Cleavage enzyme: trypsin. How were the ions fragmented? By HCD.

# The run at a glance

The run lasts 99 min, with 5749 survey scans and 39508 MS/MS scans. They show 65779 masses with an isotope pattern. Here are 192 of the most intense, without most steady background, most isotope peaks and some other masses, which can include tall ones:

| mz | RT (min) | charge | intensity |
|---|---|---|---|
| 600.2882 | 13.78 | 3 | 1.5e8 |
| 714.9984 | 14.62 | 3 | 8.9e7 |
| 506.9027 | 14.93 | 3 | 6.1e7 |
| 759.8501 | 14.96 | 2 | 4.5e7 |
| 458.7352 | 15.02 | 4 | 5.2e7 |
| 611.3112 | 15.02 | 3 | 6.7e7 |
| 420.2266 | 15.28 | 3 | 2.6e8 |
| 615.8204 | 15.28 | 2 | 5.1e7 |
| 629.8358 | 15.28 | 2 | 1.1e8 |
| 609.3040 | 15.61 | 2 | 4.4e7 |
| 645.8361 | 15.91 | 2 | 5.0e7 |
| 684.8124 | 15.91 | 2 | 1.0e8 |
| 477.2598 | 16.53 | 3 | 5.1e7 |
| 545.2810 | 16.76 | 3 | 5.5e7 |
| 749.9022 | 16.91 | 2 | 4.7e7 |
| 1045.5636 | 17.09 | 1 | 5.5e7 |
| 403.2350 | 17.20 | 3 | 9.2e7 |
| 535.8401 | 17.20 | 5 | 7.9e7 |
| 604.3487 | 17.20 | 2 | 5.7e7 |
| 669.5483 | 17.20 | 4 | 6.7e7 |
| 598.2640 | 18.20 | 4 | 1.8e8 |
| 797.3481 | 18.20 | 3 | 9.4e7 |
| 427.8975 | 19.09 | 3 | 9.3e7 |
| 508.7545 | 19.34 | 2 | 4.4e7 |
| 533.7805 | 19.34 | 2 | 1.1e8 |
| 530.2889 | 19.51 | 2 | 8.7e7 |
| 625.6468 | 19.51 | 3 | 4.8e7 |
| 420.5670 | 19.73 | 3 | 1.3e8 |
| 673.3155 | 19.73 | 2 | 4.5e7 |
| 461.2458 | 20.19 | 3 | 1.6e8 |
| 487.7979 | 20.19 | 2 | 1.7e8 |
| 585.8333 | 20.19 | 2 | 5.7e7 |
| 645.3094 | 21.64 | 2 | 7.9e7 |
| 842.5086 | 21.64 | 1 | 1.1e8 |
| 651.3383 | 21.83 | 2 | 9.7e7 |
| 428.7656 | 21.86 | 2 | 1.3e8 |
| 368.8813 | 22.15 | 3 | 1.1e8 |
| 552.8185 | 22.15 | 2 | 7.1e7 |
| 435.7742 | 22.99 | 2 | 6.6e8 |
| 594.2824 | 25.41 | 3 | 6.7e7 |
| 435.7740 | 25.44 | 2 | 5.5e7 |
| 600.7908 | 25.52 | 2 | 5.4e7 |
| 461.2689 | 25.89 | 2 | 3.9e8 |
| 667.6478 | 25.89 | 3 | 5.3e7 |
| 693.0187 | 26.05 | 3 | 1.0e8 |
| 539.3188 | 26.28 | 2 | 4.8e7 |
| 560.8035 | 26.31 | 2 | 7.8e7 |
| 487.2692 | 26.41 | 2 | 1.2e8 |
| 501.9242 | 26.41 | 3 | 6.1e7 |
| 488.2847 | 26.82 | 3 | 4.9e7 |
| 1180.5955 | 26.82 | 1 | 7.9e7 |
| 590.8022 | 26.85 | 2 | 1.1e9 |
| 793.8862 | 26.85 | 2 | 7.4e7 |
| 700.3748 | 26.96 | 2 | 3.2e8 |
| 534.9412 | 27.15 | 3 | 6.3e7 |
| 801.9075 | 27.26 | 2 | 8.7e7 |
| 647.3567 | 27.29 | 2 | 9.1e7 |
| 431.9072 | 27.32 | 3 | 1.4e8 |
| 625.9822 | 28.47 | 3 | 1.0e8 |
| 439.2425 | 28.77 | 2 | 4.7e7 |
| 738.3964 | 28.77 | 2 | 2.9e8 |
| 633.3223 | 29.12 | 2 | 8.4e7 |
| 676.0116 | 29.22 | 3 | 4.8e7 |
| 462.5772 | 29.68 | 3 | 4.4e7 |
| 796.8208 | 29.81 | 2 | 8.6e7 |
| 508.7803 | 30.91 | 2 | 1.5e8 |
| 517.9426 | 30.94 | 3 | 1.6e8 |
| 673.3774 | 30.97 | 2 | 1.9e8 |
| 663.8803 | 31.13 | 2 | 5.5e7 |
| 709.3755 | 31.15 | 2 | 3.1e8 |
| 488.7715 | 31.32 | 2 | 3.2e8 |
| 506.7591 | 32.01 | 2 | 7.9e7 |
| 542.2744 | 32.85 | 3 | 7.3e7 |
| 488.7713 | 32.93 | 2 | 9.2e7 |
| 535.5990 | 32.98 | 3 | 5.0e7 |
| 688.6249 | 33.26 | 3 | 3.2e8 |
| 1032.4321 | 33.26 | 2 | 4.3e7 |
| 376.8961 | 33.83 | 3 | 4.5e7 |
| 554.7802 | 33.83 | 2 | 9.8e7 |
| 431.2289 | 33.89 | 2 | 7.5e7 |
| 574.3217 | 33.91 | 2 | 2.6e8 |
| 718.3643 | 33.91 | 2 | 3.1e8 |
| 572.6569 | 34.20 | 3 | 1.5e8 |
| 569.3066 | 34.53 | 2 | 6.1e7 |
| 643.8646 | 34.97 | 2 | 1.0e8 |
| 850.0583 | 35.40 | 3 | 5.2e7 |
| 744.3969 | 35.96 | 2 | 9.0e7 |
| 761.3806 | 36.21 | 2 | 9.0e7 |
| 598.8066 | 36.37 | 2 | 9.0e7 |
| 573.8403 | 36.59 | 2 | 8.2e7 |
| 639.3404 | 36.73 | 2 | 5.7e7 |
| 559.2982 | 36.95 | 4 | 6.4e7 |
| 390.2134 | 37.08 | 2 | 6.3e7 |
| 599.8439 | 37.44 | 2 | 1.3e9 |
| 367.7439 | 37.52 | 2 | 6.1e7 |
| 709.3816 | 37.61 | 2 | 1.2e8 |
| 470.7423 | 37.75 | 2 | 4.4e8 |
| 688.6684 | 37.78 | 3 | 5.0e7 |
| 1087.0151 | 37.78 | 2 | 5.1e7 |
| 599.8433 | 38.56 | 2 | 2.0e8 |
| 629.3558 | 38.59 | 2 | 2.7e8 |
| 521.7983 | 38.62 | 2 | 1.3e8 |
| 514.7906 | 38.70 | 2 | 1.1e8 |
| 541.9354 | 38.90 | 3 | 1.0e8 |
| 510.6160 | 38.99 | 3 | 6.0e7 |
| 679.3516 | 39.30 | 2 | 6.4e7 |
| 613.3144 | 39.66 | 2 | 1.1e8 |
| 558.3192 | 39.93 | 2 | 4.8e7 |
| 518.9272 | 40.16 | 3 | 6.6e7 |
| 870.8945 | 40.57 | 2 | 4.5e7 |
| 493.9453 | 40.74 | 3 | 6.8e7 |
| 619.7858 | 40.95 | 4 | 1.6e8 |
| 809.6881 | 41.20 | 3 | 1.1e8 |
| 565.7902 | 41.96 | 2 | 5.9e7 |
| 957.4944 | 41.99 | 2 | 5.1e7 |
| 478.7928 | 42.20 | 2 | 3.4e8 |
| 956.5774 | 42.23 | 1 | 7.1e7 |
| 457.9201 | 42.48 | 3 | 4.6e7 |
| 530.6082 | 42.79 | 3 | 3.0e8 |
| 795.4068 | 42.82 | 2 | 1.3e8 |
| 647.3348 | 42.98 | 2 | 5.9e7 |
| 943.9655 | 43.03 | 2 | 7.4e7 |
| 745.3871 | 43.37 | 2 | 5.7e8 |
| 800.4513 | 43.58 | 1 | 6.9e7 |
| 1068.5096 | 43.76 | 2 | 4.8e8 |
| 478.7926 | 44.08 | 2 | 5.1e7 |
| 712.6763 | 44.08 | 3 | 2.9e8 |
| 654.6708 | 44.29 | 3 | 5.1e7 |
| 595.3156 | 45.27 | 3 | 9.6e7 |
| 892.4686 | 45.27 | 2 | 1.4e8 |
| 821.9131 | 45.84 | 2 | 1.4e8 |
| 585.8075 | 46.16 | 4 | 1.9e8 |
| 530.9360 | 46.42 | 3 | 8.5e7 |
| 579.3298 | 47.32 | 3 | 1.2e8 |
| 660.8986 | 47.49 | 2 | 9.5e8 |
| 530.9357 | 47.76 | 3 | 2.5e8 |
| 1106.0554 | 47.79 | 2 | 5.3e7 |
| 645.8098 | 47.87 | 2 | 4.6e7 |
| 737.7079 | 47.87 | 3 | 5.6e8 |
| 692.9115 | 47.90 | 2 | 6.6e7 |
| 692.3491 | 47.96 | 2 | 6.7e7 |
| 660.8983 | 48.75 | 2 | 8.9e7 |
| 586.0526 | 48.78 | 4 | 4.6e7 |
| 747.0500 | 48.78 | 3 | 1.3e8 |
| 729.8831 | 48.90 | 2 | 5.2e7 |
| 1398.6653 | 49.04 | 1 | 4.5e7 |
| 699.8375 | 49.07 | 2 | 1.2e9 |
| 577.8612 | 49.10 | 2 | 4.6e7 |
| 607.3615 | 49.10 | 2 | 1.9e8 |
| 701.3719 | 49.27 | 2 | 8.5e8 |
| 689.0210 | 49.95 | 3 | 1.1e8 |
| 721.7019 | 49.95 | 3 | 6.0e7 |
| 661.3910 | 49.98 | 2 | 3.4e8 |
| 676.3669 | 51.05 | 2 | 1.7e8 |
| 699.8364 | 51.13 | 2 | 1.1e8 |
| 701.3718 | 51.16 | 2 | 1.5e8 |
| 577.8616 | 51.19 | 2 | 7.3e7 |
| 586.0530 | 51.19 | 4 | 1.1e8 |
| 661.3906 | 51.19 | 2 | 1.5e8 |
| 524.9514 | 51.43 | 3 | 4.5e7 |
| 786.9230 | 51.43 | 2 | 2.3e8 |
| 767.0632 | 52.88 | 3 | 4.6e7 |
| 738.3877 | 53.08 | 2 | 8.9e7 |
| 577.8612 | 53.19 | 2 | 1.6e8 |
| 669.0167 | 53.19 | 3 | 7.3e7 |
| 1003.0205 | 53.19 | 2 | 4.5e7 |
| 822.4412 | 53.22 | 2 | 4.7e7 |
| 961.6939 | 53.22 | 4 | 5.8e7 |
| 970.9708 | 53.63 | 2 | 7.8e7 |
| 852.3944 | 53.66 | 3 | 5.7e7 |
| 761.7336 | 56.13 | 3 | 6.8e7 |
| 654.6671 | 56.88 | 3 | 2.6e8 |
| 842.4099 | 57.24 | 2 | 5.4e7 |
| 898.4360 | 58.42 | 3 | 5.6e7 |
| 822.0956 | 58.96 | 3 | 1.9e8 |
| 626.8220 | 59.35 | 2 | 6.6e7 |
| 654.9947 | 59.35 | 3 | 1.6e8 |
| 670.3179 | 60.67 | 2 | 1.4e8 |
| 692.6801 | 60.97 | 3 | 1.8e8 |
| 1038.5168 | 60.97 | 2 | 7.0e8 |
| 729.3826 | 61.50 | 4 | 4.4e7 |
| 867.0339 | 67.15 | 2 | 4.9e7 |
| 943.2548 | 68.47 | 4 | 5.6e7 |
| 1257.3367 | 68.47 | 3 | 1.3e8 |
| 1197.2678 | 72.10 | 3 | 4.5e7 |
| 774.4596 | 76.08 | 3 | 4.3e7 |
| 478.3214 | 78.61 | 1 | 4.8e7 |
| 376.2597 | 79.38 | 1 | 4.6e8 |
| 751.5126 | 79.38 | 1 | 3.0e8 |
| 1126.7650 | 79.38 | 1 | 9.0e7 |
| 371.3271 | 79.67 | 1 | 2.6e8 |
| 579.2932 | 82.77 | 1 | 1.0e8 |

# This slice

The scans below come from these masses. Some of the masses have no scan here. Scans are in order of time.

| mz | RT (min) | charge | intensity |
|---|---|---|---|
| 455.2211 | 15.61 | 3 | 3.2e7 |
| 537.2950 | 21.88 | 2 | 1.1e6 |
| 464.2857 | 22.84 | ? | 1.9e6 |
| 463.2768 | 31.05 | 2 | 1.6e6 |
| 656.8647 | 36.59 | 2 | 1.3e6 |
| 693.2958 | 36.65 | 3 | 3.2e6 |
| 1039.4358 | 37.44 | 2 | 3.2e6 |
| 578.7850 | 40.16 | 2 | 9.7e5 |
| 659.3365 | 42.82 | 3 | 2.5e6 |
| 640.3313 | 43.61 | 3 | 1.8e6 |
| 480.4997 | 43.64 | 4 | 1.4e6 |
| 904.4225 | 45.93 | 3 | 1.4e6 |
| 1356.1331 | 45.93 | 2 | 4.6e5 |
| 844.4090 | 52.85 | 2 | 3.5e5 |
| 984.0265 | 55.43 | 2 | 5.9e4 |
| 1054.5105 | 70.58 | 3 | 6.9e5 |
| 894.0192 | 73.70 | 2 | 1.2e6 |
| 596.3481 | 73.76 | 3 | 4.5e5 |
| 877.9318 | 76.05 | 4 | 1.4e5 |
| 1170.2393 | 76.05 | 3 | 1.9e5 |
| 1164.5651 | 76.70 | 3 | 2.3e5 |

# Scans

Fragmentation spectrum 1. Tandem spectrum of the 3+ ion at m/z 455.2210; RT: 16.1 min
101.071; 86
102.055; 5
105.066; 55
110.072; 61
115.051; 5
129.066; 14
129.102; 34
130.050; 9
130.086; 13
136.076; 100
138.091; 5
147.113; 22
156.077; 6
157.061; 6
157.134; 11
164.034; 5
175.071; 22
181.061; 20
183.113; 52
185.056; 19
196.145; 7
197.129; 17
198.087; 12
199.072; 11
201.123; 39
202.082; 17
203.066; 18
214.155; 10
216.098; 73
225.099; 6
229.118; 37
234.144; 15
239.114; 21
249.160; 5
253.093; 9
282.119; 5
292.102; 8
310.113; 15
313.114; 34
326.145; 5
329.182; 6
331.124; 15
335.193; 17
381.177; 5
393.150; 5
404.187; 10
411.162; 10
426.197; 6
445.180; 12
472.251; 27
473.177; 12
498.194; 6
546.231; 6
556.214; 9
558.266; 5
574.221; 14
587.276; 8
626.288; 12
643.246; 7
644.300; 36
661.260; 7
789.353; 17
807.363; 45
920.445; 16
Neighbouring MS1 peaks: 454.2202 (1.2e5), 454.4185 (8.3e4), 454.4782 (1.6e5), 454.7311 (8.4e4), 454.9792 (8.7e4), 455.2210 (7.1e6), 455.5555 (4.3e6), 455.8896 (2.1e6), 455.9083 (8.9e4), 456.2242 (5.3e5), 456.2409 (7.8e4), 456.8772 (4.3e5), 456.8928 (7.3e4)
Interpretation: LDSQIYGDHTSK
Certainty: high, 99%
Peak assignments: 136.076 = imm. Y, 101.071 = imm. Q, 110.072 = imm. H, 807.363 = y7+, 201.123 = a2+, 229.118 = b2+, 644.300 = y6+, 313.114 = int(DSQ-H2O), 129.102 = y1-H2O+, 472.251 = y4+, 147.113 = y1+, 335.193 = y3+, 789.353 = y7-H2O+, 920.445 = y8+, 234.144 = y2+, 310.113 = int(GDH), 331.124 = int(DSQ), 130.086 = y1-NH3+, 626.288 = y6-H2O+, 473.177 = int(YGDH), 411.162 = int(GDHT), 404.187 = y7++, 587.276 = y5+, 426.197 = b4-H2O+, 329.182 = int(SQI), 326.145 = int(HTS)

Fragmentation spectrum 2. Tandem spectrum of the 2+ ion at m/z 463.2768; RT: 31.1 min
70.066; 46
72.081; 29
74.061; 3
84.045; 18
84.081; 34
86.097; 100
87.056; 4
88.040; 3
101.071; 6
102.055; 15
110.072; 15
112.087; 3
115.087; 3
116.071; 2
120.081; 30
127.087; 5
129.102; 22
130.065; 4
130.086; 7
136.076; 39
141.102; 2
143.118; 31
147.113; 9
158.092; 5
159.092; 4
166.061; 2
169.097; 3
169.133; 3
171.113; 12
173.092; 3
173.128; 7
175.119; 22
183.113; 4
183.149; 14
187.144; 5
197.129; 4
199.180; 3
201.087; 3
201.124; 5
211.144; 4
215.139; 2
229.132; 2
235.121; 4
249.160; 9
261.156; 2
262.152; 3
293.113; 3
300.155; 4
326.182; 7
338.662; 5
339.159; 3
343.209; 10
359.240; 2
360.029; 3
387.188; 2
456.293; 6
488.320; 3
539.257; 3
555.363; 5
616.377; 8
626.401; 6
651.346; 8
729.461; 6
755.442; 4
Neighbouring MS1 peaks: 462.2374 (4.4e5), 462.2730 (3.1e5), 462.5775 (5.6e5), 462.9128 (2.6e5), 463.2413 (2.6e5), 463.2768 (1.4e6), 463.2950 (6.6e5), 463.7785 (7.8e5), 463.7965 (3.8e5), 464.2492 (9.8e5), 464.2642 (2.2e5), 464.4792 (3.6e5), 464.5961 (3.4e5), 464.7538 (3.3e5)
Interpretation: GLEAVLPAR
Certainty: high, 99%
Peak assignments: 86.097 = imm. L/I, 70.066 = imm. P, 143.118 = a2+, 72.081 = imm. V, 175.119 = y1+, 84.045 = imm. E-H2O, 102.055 = imm. E, 183.149 = int(LP-CO), 171.113 = b2+, 343.209 = y3+, 326.182 = y3-NH3+, 456.293 = y4+, 626.401 = y6+, 158.092 = y1-NH3+, 555.363 = y5+, 300.155 = b3+, 755.442 = y7+, 211.144 = int(LP), 201.087 = int(EA), 112.087 = imm. R-NH3, 169.097 = int(PA), 173.092 = int(EA-CO), 141.102 = int(PA-CO), 229.132 = y2-NH3+

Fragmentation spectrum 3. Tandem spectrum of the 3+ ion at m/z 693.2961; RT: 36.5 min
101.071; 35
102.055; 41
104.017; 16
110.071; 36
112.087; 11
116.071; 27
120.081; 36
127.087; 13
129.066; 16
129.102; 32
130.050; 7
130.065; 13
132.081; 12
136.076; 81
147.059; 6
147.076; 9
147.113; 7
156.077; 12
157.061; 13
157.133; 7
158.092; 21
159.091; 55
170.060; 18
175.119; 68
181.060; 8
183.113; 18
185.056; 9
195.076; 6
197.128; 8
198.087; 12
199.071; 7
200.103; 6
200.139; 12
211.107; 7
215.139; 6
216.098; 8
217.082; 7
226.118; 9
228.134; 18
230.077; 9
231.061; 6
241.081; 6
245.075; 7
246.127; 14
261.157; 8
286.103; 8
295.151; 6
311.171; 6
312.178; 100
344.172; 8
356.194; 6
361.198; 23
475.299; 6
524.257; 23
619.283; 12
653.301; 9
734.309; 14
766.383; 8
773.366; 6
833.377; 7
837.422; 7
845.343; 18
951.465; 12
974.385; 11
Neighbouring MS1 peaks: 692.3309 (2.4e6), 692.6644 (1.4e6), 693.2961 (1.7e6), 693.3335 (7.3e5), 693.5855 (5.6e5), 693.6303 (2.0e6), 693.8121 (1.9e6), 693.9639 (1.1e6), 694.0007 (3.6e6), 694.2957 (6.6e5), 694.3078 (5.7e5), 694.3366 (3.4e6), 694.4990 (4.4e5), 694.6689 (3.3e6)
Interpretation: WEREEDEEQVEEEWR
Certainty: fairly high, 90%
Peak assignments: 175.119 = y1+, 159.091 = imm. W, 102.055 = imm. E, 101.071 = imm. Q, 361.198 = y2+, 158.092 = y1-NH3+, 845.343 = b6+, 619.283 = y4+, 112.087 = imm. R-NH3, 974.385 = b7+, 344.172 = y2-NH3+

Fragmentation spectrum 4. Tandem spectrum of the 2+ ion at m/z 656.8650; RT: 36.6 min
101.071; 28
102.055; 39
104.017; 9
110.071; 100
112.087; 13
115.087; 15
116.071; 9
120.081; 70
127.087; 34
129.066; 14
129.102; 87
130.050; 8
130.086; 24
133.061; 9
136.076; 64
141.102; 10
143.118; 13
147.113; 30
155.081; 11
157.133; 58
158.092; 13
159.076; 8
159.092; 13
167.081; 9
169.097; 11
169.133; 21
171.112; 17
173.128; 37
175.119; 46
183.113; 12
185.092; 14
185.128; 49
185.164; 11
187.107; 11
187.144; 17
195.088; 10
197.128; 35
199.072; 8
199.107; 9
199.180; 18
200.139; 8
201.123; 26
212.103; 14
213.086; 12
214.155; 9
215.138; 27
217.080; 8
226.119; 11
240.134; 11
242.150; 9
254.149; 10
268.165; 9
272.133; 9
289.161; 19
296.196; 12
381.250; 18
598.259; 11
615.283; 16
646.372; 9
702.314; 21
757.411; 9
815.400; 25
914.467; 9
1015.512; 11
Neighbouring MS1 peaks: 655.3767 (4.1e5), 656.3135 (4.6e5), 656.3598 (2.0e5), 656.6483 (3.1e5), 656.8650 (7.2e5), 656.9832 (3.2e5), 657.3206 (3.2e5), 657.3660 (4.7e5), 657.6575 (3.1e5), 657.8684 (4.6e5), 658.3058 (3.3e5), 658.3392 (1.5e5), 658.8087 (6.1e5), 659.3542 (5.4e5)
Interpretation: AILTVLSPNDRN
Certainty: high, 99%
Peak assignments: 157.133 = a2+, 185.128 = b2+, 815.400 = y7+, 702.314 = y6+, 289.161 = y2+, 381.250 = b4-H2O+, 615.283 = y5+, 112.087 = imm. R-NH3, 1015.512 = y9+, 598.259 = y5-NH3+, 272.133 = y2-NH3+, 914.467 = y8+, 133.061 = y1+

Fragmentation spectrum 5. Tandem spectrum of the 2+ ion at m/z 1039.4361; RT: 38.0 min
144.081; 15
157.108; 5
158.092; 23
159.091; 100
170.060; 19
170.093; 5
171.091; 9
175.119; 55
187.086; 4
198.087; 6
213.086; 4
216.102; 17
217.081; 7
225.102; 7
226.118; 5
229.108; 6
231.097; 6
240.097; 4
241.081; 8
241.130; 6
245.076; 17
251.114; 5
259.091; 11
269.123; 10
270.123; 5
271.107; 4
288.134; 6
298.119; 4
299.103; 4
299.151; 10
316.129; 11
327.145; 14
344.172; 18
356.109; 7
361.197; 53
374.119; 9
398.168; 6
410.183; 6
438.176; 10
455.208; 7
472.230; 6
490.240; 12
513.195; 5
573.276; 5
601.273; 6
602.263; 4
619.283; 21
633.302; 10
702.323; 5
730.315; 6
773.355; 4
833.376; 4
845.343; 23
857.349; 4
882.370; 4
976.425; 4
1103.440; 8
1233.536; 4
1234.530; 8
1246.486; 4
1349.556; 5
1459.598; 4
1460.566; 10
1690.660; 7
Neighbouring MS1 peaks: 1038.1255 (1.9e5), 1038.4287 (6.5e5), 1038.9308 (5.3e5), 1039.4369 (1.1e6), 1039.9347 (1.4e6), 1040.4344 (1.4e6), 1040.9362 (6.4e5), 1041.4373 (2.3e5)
The same neutral mass as scan 3, in a different charge state. Shared peaks include scan 3's b6+, y1+, y2+ and y4+.
Interpretation: WEREEDEEQVEEEWR
Certainty: high, 99%
Peak assignments: 159.091 = imm. W, 175.119 = y1+, 361.197 = y2+, 845.343 = b6+, 158.092 = y1-NH3+, 619.283 = y4+, 344.172 = y2-NH3+, 245.076 = int(ED), 490.240 = y3+, 259.091 = int(EE), 316.129 = b2+, 374.119 = int(EED), 241.081 = int(EE-H2O), 455.208 = b3-NH3+, 356.109 = int(EED-H2O), 217.081 = int(ED-CO), 601.273 = b4+, 472.230 = b3+, 730.315 = b5+, 231.097 = int(EE-CO), 288.134 = a2+, 702.323 = a5+, 157.108 = y1-H2O+, 573.276 = a4+, 298.119 = b2-H2O+, 602.263 = y4-NH3+, 1233.536 = y9+, 1459.598 = b11+

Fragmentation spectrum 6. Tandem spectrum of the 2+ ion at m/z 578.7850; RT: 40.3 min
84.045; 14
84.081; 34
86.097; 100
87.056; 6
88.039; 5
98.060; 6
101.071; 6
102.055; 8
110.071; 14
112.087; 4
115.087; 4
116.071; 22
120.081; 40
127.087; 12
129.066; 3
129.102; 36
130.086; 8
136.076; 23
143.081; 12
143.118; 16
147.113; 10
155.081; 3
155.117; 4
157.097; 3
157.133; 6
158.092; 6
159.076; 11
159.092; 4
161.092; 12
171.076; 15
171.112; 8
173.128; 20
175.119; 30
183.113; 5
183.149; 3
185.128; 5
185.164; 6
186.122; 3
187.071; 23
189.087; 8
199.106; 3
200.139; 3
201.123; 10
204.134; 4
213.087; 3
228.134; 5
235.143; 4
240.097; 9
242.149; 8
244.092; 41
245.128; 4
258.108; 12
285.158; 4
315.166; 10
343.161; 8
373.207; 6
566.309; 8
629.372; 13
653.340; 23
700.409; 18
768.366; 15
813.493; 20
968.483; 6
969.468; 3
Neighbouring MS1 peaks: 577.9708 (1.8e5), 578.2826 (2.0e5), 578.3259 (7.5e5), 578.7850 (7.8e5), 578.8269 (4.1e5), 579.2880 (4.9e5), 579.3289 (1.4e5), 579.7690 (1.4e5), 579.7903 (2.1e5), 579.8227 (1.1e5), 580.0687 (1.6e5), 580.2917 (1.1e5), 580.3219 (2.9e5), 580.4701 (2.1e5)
Interpretation: STSIDSPFFR
Certainty: high, 99%
Peak assignments: 86.097 = imm. L/I, 120.081 = imm. F, 175.119 = y1+, 653.340 = y5+, 768.366 = y6+, 171.076 = b2-H2O+, 258.108 = b3-H2O+, 161.092 = a2+, 189.087 = b2+, 566.309 = y4+, 968.483 = y8+, 158.092 = y1-NH3+, 88.039 = imm. D, 112.087 = imm. R-NH3
Looks chimeric with: DAGVIAGLNVAR (2+, m/z 578.33): 187.071 = b2+, 244.092 = b3+, 343.161 = b4+, 629.372 = y6+, 700.409 = y7+, 813.493 = y8+

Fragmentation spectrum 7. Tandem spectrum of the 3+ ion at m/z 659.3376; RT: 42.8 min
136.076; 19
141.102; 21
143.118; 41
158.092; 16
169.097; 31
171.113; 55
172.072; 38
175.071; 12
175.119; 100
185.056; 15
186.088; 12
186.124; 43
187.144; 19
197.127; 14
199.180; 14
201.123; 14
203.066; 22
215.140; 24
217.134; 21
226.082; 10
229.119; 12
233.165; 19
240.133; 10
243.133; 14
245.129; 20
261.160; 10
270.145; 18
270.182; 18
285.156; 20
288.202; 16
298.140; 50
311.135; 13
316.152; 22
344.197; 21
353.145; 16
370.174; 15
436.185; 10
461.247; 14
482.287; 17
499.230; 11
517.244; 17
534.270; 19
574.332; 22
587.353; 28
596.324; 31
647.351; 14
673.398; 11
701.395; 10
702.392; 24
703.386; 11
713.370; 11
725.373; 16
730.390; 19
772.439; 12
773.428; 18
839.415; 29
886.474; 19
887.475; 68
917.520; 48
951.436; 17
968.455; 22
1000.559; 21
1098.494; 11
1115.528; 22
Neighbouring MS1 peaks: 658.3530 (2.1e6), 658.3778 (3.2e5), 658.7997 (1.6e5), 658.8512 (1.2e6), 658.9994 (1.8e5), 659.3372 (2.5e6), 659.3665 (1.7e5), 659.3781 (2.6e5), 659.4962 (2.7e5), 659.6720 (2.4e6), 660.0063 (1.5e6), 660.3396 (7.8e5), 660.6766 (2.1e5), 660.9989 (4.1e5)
Interpretation: SNK(+57.02)FLTLFENENGHIR
Certainty: low, 45%
Next best: (+57.02)-SNKFLTLFENENGHIR (very low, 25%)
Positional isomers that this scan does not fully resolve.
Peak assignments (first sequence): 175.119 = y1+, 596.324 = y5+, 839.415 = y7+, 1115.528 = y9+, 968.455 = y8+, 730.390 = b6-H2O+, 534.270 = b4+, 482.287 = y4+, 951.436 = y8-NH3+, 517.244 = b4-NH3+, 725.373 = y6+, 158.092 = y1-NH3+, 288.202 = y2+, 185.056 = b2-NH3+, 370.174 = b3-NH3+, 647.351 = b5+, 713.370 = y12-NH3++, 1098.494 = y9-NH3+

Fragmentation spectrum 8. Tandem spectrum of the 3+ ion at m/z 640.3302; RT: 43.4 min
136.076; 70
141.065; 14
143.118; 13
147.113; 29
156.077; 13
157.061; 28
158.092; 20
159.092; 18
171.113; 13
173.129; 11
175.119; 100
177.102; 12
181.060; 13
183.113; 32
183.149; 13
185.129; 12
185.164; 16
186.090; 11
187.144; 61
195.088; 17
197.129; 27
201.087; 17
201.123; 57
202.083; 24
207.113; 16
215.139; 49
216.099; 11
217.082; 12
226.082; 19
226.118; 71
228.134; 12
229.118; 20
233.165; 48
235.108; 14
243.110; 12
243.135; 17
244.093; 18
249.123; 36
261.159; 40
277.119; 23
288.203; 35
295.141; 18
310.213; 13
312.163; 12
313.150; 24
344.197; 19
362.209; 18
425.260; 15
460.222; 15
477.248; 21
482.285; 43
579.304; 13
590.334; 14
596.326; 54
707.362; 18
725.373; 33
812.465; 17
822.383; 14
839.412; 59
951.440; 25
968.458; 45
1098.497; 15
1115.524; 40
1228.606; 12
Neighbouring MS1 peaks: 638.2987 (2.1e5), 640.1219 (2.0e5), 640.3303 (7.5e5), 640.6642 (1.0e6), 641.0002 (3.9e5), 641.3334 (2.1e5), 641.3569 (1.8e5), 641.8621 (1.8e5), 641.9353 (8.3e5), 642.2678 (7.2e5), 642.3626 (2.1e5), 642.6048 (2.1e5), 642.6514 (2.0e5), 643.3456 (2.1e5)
Interpretation: SNKFLTLFENENGHIR
Certainty: high, 99%
Peak assignments: 175.119 = y1+, 839.412 = y7+, 596.326 = y5+, 968.458 = y8+, 482.285 = y4+, 1115.524 = y9+, 288.203 = y2+, 725.373 = y6+, 313.150 = b3-NH3+, 202.083 = b2+, 477.248 = b4+, 158.092 = y1-NH3+, 344.197 = int(FLT-H2O), 707.362 = y6-H2O+, 362.209 = int(FLT), 425.260 = y3+, 460.222 = b4-NH3+, 1098.497 = y9-NH3+, 822.383 = y7-NH3+, 590.334 = b5+, 579.304 = y5-NH3+, 312.163 = b3-H2O+, 1228.606 = y10+

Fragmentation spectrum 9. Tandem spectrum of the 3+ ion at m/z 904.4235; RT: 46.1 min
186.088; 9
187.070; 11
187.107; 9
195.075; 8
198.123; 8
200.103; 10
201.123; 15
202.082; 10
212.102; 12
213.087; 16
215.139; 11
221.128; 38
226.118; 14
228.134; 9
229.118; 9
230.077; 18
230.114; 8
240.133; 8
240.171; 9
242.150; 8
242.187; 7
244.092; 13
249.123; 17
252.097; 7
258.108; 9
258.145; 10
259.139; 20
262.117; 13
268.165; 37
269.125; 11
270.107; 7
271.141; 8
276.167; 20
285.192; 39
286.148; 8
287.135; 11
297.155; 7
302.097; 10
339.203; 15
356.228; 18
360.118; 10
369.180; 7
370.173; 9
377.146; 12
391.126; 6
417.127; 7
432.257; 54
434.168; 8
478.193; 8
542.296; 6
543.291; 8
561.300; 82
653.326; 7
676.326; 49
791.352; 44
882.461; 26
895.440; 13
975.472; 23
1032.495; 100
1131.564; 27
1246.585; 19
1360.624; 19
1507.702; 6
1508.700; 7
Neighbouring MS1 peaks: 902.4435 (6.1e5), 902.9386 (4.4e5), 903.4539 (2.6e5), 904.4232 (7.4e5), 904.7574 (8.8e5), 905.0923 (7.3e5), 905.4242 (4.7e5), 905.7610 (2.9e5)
Interpretation: LK(+43.01)AADQM(+15.99)TGQTFNDVGALDDEGVTR
Certainty: fairly high, 85%
Peak assignments: 1032.495 = y10+, 561.300 = y5+, 432.257 = y4+, 676.326 = y6+, 791.352 = y7+, 285.192 = b2+, 221.128 = int(TF-CO), 268.165 = b2-NH3+, 1131.564 = y11+, 259.139 = y2-NH3+, 276.167 = y2+, 1246.585 = y12+, 1360.624 = y13+, 230.077 = int(ND), 356.228 = b3+, 249.123 = int(TF), 339.203 = b3-NH3+, 201.123 = int(VT), 244.092 = int(DQ), 262.117 = int(FN), 377.146 = int(QM(+15.99)T), 212.102 = int(QT-H2O), 187.070 = int(AD), 287.135 = int(TGQ), 269.125 = int(TGQ-H2O), 302.097 = int(DEG), 258.145 = int(GVT), 202.082 = int(ND-CO), 186.088 = int(GQ), 258.108 = int(AAD), 228.134 = int(VGA), 229.118 = int(LD), 543.291 = y5-H2O+, 230.114 = int(QT), 478.193 = int(TFND), 434.168 = int(QM(+15.99)TG), 240.133 = int(GVT-H2O), 242.150 = int(GAL), 653.326 = b6-NH3+, 417.127 = int(DDEG), 1508.700 = y14+ isotope, 391.126 = int(DQM(+15.99)), 542.296 = b5+, 1507.702 = y14+

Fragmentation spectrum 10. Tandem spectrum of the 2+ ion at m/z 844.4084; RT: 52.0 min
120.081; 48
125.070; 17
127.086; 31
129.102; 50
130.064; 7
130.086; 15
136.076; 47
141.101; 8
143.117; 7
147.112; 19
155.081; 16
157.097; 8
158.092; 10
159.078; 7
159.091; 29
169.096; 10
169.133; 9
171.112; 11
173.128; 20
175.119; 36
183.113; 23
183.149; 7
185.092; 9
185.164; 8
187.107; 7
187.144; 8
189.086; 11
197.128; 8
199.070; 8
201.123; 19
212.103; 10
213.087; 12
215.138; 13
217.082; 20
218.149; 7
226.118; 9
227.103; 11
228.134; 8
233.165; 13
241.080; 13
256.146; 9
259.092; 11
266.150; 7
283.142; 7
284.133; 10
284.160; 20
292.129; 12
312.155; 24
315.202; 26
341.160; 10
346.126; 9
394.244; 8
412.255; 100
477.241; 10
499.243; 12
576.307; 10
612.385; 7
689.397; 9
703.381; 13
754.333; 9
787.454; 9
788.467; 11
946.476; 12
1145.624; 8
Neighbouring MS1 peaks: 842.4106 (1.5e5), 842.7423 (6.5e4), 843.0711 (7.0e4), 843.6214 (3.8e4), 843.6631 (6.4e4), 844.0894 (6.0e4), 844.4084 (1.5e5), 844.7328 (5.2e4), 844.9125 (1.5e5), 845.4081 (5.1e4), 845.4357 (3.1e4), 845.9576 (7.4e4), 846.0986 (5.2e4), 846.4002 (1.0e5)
Interpretation: ISEEPWGWYQPPAK
Certainty: high, 99%
Peak assignments: 412.255 = y4+, 129.102 = y1-H2O+, 136.076 = imm. Y, 159.091 = imm. W, 315.202 = y3+, 312.155 = b3-H2O+, 183.113 = b2-H2O+, 173.128 = a2+, 147.112 = y1+, 201.123 = b2+, 130.086 = y1-NH3+, 703.381 = y6+, 946.476 = y8+, 341.160 = int(PWG), 346.126 = int(SEE), 394.244 = y4-H2O+, 218.149 = y2+, 266.150 = int(PPA)

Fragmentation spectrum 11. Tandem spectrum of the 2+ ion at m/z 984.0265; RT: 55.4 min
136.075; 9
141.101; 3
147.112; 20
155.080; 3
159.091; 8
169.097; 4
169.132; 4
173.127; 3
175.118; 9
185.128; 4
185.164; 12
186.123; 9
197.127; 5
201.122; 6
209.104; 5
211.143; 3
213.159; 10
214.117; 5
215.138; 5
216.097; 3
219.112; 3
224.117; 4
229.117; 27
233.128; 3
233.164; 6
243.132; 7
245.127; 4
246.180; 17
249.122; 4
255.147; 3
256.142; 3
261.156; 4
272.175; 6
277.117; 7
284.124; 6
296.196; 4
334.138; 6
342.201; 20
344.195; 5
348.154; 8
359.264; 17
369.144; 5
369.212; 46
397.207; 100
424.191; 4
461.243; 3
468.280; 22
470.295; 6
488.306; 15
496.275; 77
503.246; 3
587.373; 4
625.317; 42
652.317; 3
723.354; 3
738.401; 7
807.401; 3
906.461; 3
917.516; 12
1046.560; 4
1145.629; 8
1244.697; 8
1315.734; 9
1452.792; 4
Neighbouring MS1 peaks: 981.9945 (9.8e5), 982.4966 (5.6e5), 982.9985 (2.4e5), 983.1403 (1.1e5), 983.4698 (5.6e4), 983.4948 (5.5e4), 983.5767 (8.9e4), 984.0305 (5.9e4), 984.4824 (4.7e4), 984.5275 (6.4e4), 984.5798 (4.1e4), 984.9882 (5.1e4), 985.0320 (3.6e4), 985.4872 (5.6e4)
Interpretation: WLNTHAVVEPFVIATNR
Certainty: fairly high, 90%
Peak assignments: 917.516 = y8+, 1315.734 = y12+, 175.118 = y1+, 1145.629 = y10+, 159.091 = imm. W, 1244.697 = y11+, 272.175 = a2+, 1046.560 = y9+, 1452.792 = y13+, 461.243 = y4+, 723.354 = b6+, 652.317 = b5+

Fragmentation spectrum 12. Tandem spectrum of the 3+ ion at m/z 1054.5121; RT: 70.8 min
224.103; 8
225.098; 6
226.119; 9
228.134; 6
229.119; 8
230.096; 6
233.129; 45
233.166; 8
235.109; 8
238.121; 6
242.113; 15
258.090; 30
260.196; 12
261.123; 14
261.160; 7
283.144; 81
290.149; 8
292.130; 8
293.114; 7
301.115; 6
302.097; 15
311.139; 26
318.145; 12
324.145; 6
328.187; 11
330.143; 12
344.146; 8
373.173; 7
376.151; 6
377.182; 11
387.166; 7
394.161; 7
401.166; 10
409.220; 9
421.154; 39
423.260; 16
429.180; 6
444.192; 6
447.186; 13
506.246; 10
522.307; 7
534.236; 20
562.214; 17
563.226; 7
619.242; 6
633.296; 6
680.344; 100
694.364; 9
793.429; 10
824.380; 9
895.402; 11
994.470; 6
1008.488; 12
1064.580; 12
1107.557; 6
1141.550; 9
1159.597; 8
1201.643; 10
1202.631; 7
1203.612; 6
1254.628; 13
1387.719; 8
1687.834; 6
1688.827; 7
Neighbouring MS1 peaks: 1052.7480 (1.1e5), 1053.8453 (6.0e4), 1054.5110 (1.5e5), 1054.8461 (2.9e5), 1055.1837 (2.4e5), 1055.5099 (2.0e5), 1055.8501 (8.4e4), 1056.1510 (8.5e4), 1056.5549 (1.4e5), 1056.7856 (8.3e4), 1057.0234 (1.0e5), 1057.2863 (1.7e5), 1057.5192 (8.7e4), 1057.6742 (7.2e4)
Interpretation: YFSGPYGEDVIFVANDWHSALIPC(+57.02)YLK
Certainty: fairly high, 90%
Peak assignments: 680.344 = y5+, 283.144 = a2+, 421.154 = int(PC(+57.02)Y), 311.139 = b2+, 534.236 = b5-H2O+, 562.214 = int(PYGED), 423.260 = y3+, 302.097 = int(GED), 242.113 = int(SGP), 447.186 = int(PYGE), 318.145 = int(GPY), 260.196 = y2+, 1064.580 = y9+, 328.187 = int(DVI), 401.166 = int(GEDV), 1201.643 = y10+, 793.429 = y6+, 409.220 = int(HSAL), 694.364 = y11++, 292.130 = int(FSG), 224.103 = int(SGP-H2O), 344.146 = int(EDV), 1387.719 = y11+, 1688.827 = y14+ isotope, 1687.834 = y14+, 301.115 = int(AND)

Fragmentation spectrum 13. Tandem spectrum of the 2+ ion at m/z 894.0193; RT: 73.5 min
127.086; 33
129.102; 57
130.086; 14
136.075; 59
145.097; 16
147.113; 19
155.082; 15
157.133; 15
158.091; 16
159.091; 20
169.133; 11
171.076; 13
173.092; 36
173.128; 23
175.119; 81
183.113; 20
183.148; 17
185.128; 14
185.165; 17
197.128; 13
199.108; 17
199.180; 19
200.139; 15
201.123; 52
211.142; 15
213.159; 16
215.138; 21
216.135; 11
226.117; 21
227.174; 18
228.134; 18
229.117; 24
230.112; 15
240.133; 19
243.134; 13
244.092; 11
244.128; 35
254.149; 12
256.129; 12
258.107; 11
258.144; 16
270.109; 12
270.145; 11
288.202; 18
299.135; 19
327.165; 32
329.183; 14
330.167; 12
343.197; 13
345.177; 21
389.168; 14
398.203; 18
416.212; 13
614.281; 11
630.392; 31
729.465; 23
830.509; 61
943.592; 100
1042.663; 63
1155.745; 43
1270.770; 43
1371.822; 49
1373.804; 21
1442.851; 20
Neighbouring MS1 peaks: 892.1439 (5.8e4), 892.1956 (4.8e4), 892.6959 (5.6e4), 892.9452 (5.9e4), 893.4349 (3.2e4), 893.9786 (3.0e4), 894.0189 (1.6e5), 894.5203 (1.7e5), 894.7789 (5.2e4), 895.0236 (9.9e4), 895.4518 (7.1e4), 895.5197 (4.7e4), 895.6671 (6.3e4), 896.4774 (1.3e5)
Interpretation: SGVTATDLVLTVTQILR
Certainty: high, 99%
Peak assignments: 943.592 = y8+, 175.119 = y1+, 1042.663 = y9+, 830.509 = y7+, 201.123 = int(VT), 1371.822 = y12+, 1155.745 = y10+, 1270.770 = y11+, 173.092 = int(TA), 244.128 = b3+, 327.165 = b4-H2O+, 630.392 = y5+, 229.117 = int(DL), 173.128 = int(VT-CO), 729.465 = y6+, 345.177 = b4+, 215.138 = int(LT), 226.117 = b3-H2O+, 1442.851 = y13+, 183.113 = int(VT-H2O), 240.133 = int(GVT-H2O), 199.180 = int(IL-CO), 288.202 = y2+, 227.174 = int(IL), 398.203 = b5-H2O+, 185.165 = int(LV-CO), 213.159 = int(LV), 158.091 = y1-NH3+, 145.097 = int(TA-CO), 258.144 = int(GVT), 230.112 = int(TQ), 155.082 = int(TA-H2O), 329.183 = int(VTQ), 389.168 = int(TATD), 416.212 = b5+, 197.128 = int(LT-H2O), 343.197 = int(TQI), 330.167 = int(TDL), 614.281 = b7-H2O+, 216.135 = a3+

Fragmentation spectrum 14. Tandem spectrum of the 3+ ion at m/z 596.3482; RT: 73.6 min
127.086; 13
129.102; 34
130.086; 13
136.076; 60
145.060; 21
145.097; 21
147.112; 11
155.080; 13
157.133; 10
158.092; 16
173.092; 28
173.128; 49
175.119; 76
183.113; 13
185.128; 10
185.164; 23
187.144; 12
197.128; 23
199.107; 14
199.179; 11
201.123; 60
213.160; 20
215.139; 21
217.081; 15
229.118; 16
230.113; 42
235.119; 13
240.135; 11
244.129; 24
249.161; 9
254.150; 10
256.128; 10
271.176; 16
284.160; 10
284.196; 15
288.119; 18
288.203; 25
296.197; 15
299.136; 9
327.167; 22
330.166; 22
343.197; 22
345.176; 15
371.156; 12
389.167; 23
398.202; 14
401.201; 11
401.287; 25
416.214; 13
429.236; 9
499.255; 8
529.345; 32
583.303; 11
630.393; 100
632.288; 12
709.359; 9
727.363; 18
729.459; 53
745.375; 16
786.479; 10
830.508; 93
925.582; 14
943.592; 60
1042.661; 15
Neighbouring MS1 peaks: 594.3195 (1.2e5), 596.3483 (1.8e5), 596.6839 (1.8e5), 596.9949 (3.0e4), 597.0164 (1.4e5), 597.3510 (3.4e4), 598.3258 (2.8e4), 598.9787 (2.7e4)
The same neutral mass as scan 13, at another charge and at about the same time. Shared peaks include scan 13's b5+, y1+, y2+, y5+, y6+, y7+, y8+ and y9+.
Interpretation: SGVTATDLVLTVTQILR
Certainty: high, 99%
Peak assignments: 630.393 = y5+, 830.508 = y7+, 175.119 = y1+, 201.123 = int(VT), 943.592 = y8+, 729.459 = y6+, 173.128 = int(VT-CO), 230.113 = int(TQ), 529.345 = y4+, 173.092 = int(TA), 288.203 = y2+, 401.287 = y3+, 244.129 = b3+, 389.167 = int(TATD), 197.128 = int(LT-H2O), 185.164 = int(LV-CO), 330.166 = int(TDL), 343.197 = int(TQI), 327.167 = b4-H2O+, 145.060 = b2+, 145.097 = int(TA-CO), 215.139 = int(LT), 213.160 = int(LV), 727.363 = b8-H2O+, 288.119 = int(ATD), 158.092 = y1-NH3+, 271.176 = y2-NH3+, 745.375 = b8+, 229.118 = int(DL), 217.081 = int(TD), 1042.661 = y9+, 345.176 = b4+, 398.202 = b5-H2O+, 925.582 = y8-H2O+, 183.113 = int(VT-H2O), 155.080 = int(TA-H2O), 416.214 = b5+, 187.144 = int(LT-CO), 632.288 = b7+, 401.201 = int(ATDL), 429.236 = int(TDLV), 499.255 = b6-H2O+

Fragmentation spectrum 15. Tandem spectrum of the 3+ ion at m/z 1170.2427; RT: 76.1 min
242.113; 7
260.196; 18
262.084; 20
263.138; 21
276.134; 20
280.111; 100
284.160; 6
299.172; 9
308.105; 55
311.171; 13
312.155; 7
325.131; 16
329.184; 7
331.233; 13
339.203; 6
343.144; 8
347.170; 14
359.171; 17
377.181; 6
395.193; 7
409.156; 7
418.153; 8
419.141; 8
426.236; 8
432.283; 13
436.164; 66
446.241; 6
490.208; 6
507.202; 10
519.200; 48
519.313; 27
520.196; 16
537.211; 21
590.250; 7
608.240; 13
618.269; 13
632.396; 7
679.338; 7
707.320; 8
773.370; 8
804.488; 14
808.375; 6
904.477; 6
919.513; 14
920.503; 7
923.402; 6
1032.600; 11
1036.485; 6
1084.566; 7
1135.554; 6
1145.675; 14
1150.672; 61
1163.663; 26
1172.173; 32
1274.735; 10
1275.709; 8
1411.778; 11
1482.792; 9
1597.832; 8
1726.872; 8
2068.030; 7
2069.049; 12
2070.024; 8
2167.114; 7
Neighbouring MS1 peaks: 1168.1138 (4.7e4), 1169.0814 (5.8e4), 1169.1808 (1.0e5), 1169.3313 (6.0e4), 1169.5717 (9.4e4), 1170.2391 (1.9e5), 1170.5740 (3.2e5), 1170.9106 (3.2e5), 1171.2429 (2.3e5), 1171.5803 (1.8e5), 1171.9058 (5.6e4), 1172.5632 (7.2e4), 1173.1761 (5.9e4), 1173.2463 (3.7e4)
Interpretation: C(+57.02)FQTVTC(+57.02)FQAVVNNLEDAHELIDTAISTALK
Certainty: high, 99%
Peak assignments: 280.111 = a2+, 436.164 = b3+, 308.105 = b2+, 519.200 = b4-H2O+, 519.313 = y5+, 537.211 = b4+, 276.134 = int(FQ), 262.084 = int(TC(+57.02)), 260.196 = y2+, 359.171 = int(FQT-H2O), 919.513 = y9+, 1145.675 = y11+, 804.488 = y8+, 347.170 = int(FQA), 432.283 = y4+, 618.269 = b5-H2O+, 331.233 = y3+, 311.171 = int(QTV-H2O), 2069.049 = y19+ isotope, 1411.778 = y13+, 1032.600 = y10+, 1274.735 = y12+, 507.202 = int(C(+57.02)FQA), 1482.792 = y14+, 299.172 = int(QAV), 1726.872 = y16+, 1597.832 = y15+, 419.141 = b3-NH3+, 418.153 = b3-H2O+, 632.396 = y6+, 409.156 = int(TC(+57.02)F), 920.503 = y17++, 2068.030 = y19+, 2167.114 = y20+, 329.184 = int(QTV), 377.181 = int(FQT), 446.241 = int(FQAV)

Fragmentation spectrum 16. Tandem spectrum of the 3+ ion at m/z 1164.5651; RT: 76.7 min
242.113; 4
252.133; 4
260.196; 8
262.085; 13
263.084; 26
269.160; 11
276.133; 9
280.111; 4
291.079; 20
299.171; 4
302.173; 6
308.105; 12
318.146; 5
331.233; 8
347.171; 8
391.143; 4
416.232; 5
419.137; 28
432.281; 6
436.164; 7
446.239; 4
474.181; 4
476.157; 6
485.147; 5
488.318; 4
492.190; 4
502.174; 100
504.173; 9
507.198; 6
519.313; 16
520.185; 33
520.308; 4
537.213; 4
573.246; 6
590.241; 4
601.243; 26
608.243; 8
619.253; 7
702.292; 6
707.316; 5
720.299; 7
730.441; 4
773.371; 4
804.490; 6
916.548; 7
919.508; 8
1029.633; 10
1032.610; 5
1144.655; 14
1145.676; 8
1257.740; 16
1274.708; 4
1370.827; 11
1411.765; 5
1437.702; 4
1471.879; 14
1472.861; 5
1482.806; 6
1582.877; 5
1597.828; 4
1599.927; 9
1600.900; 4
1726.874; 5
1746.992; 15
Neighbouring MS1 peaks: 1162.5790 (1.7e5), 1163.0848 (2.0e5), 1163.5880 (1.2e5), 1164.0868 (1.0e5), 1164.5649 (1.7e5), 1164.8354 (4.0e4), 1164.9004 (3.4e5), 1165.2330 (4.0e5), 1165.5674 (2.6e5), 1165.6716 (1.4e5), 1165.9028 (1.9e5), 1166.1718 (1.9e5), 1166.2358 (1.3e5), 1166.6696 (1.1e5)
Against scan 15, the neutral mass is about 17.03 Da lighter. Shared peaks include that scan's y8+, y9+, y11+, y12+, y13+, y14+, y15+ and y16+. Shifted by that mass: that scan's b2+ to 291.079, b3+ to 419.137, b4+ to 520.185.
Interpretation: C(+39.99)FQTVTC(+57.02)FQAVVNNLEDAHELIDTAISTALK
Certainty: medium, 75%
Peak assignments: 502.174 = b4-H2O+, 520.185 = b4+, 419.137 = b3+, 601.243 = b5-H2O+, 263.084 = a2+, 291.079 = b2+, 519.313 = y5+, 262.085 = int(TC(+57.02)), 308.105 = int(C(+57.02)F), 276.133 = int(FQ), 347.171 = int(FQA), 260.196 = y2+, 919.508 = y9+, 331.233 = y3+, 1145.676 = y11+, 436.164 = int(C(+57.02)FQ), 619.253 = b5+, 720.299 = b6+, 432.281 = y4+, 1482.806 = y14+, 302.173 = int(TVT), 702.292 = b6-H2O+, 507.198 = int(C(+57.02)FQA), 804.490 = y8+, 1411.765 = y13+, 1726.874 = y16+, 1274.708 = y12+, 280.111 = int(C(+57.02)F-CO), 299.171 = int(QAV), 537.213 = int(TC(+57.02)FQ), 492.190 = a4+, 1597.828 = y15+, 391.143 = a3+, 446.239 = int(FQAV)

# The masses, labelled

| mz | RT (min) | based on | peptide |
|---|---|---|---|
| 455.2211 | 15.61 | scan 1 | LDSQIYGDHTSK |
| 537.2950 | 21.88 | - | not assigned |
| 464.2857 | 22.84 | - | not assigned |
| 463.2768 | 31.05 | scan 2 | GLEAVLPAR |
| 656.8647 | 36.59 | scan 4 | AILTVLSPNDRN |
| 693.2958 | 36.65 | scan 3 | WEREEDEEQVEEEWR |
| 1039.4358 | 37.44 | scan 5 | WEREEDEEQVEEEWR |
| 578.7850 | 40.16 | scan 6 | STSIDSPFFR |
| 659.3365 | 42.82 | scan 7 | SNK(+57.02)FLTLFENENGHIR (only a guess) |
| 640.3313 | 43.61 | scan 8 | SNKFLTLFENENGHIR |
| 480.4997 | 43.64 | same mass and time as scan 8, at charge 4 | SNKFLTLFENENGHIR |
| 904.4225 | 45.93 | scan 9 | LK(+43.01)AADQM(+15.99)TGQTFNDVGALDDEGVTR |
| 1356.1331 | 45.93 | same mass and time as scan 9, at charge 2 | LK(+43.01)AADQM(+15.99)TGQTFNDVGALDDEGVTR |
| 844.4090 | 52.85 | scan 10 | ISEEPWGWYQPPAK |
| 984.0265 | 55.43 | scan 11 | WLNTHAVVEPFVIATNR |
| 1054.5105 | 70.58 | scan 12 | YFSGPYGEDVIFVANDWHSALIPC(+57.02)YLK |
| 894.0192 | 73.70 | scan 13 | SGVTATDLVLTVTQILR |
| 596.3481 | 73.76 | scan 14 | SGVTATDLVLTVTQILR |
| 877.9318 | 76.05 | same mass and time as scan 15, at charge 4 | C(+57.02)FQTVTC(+57.02)FQAVVNNLEDAHELIDTAISTALK |
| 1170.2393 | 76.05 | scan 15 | C(+57.02)FQTVTC(+57.02)FQAVVNNLEDAHELIDTAISTALK |
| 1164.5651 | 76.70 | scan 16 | C(+39.99)FQTVTC(+57.02)FQAVVNNLEDAHELIDTAISTALK (uncertain) |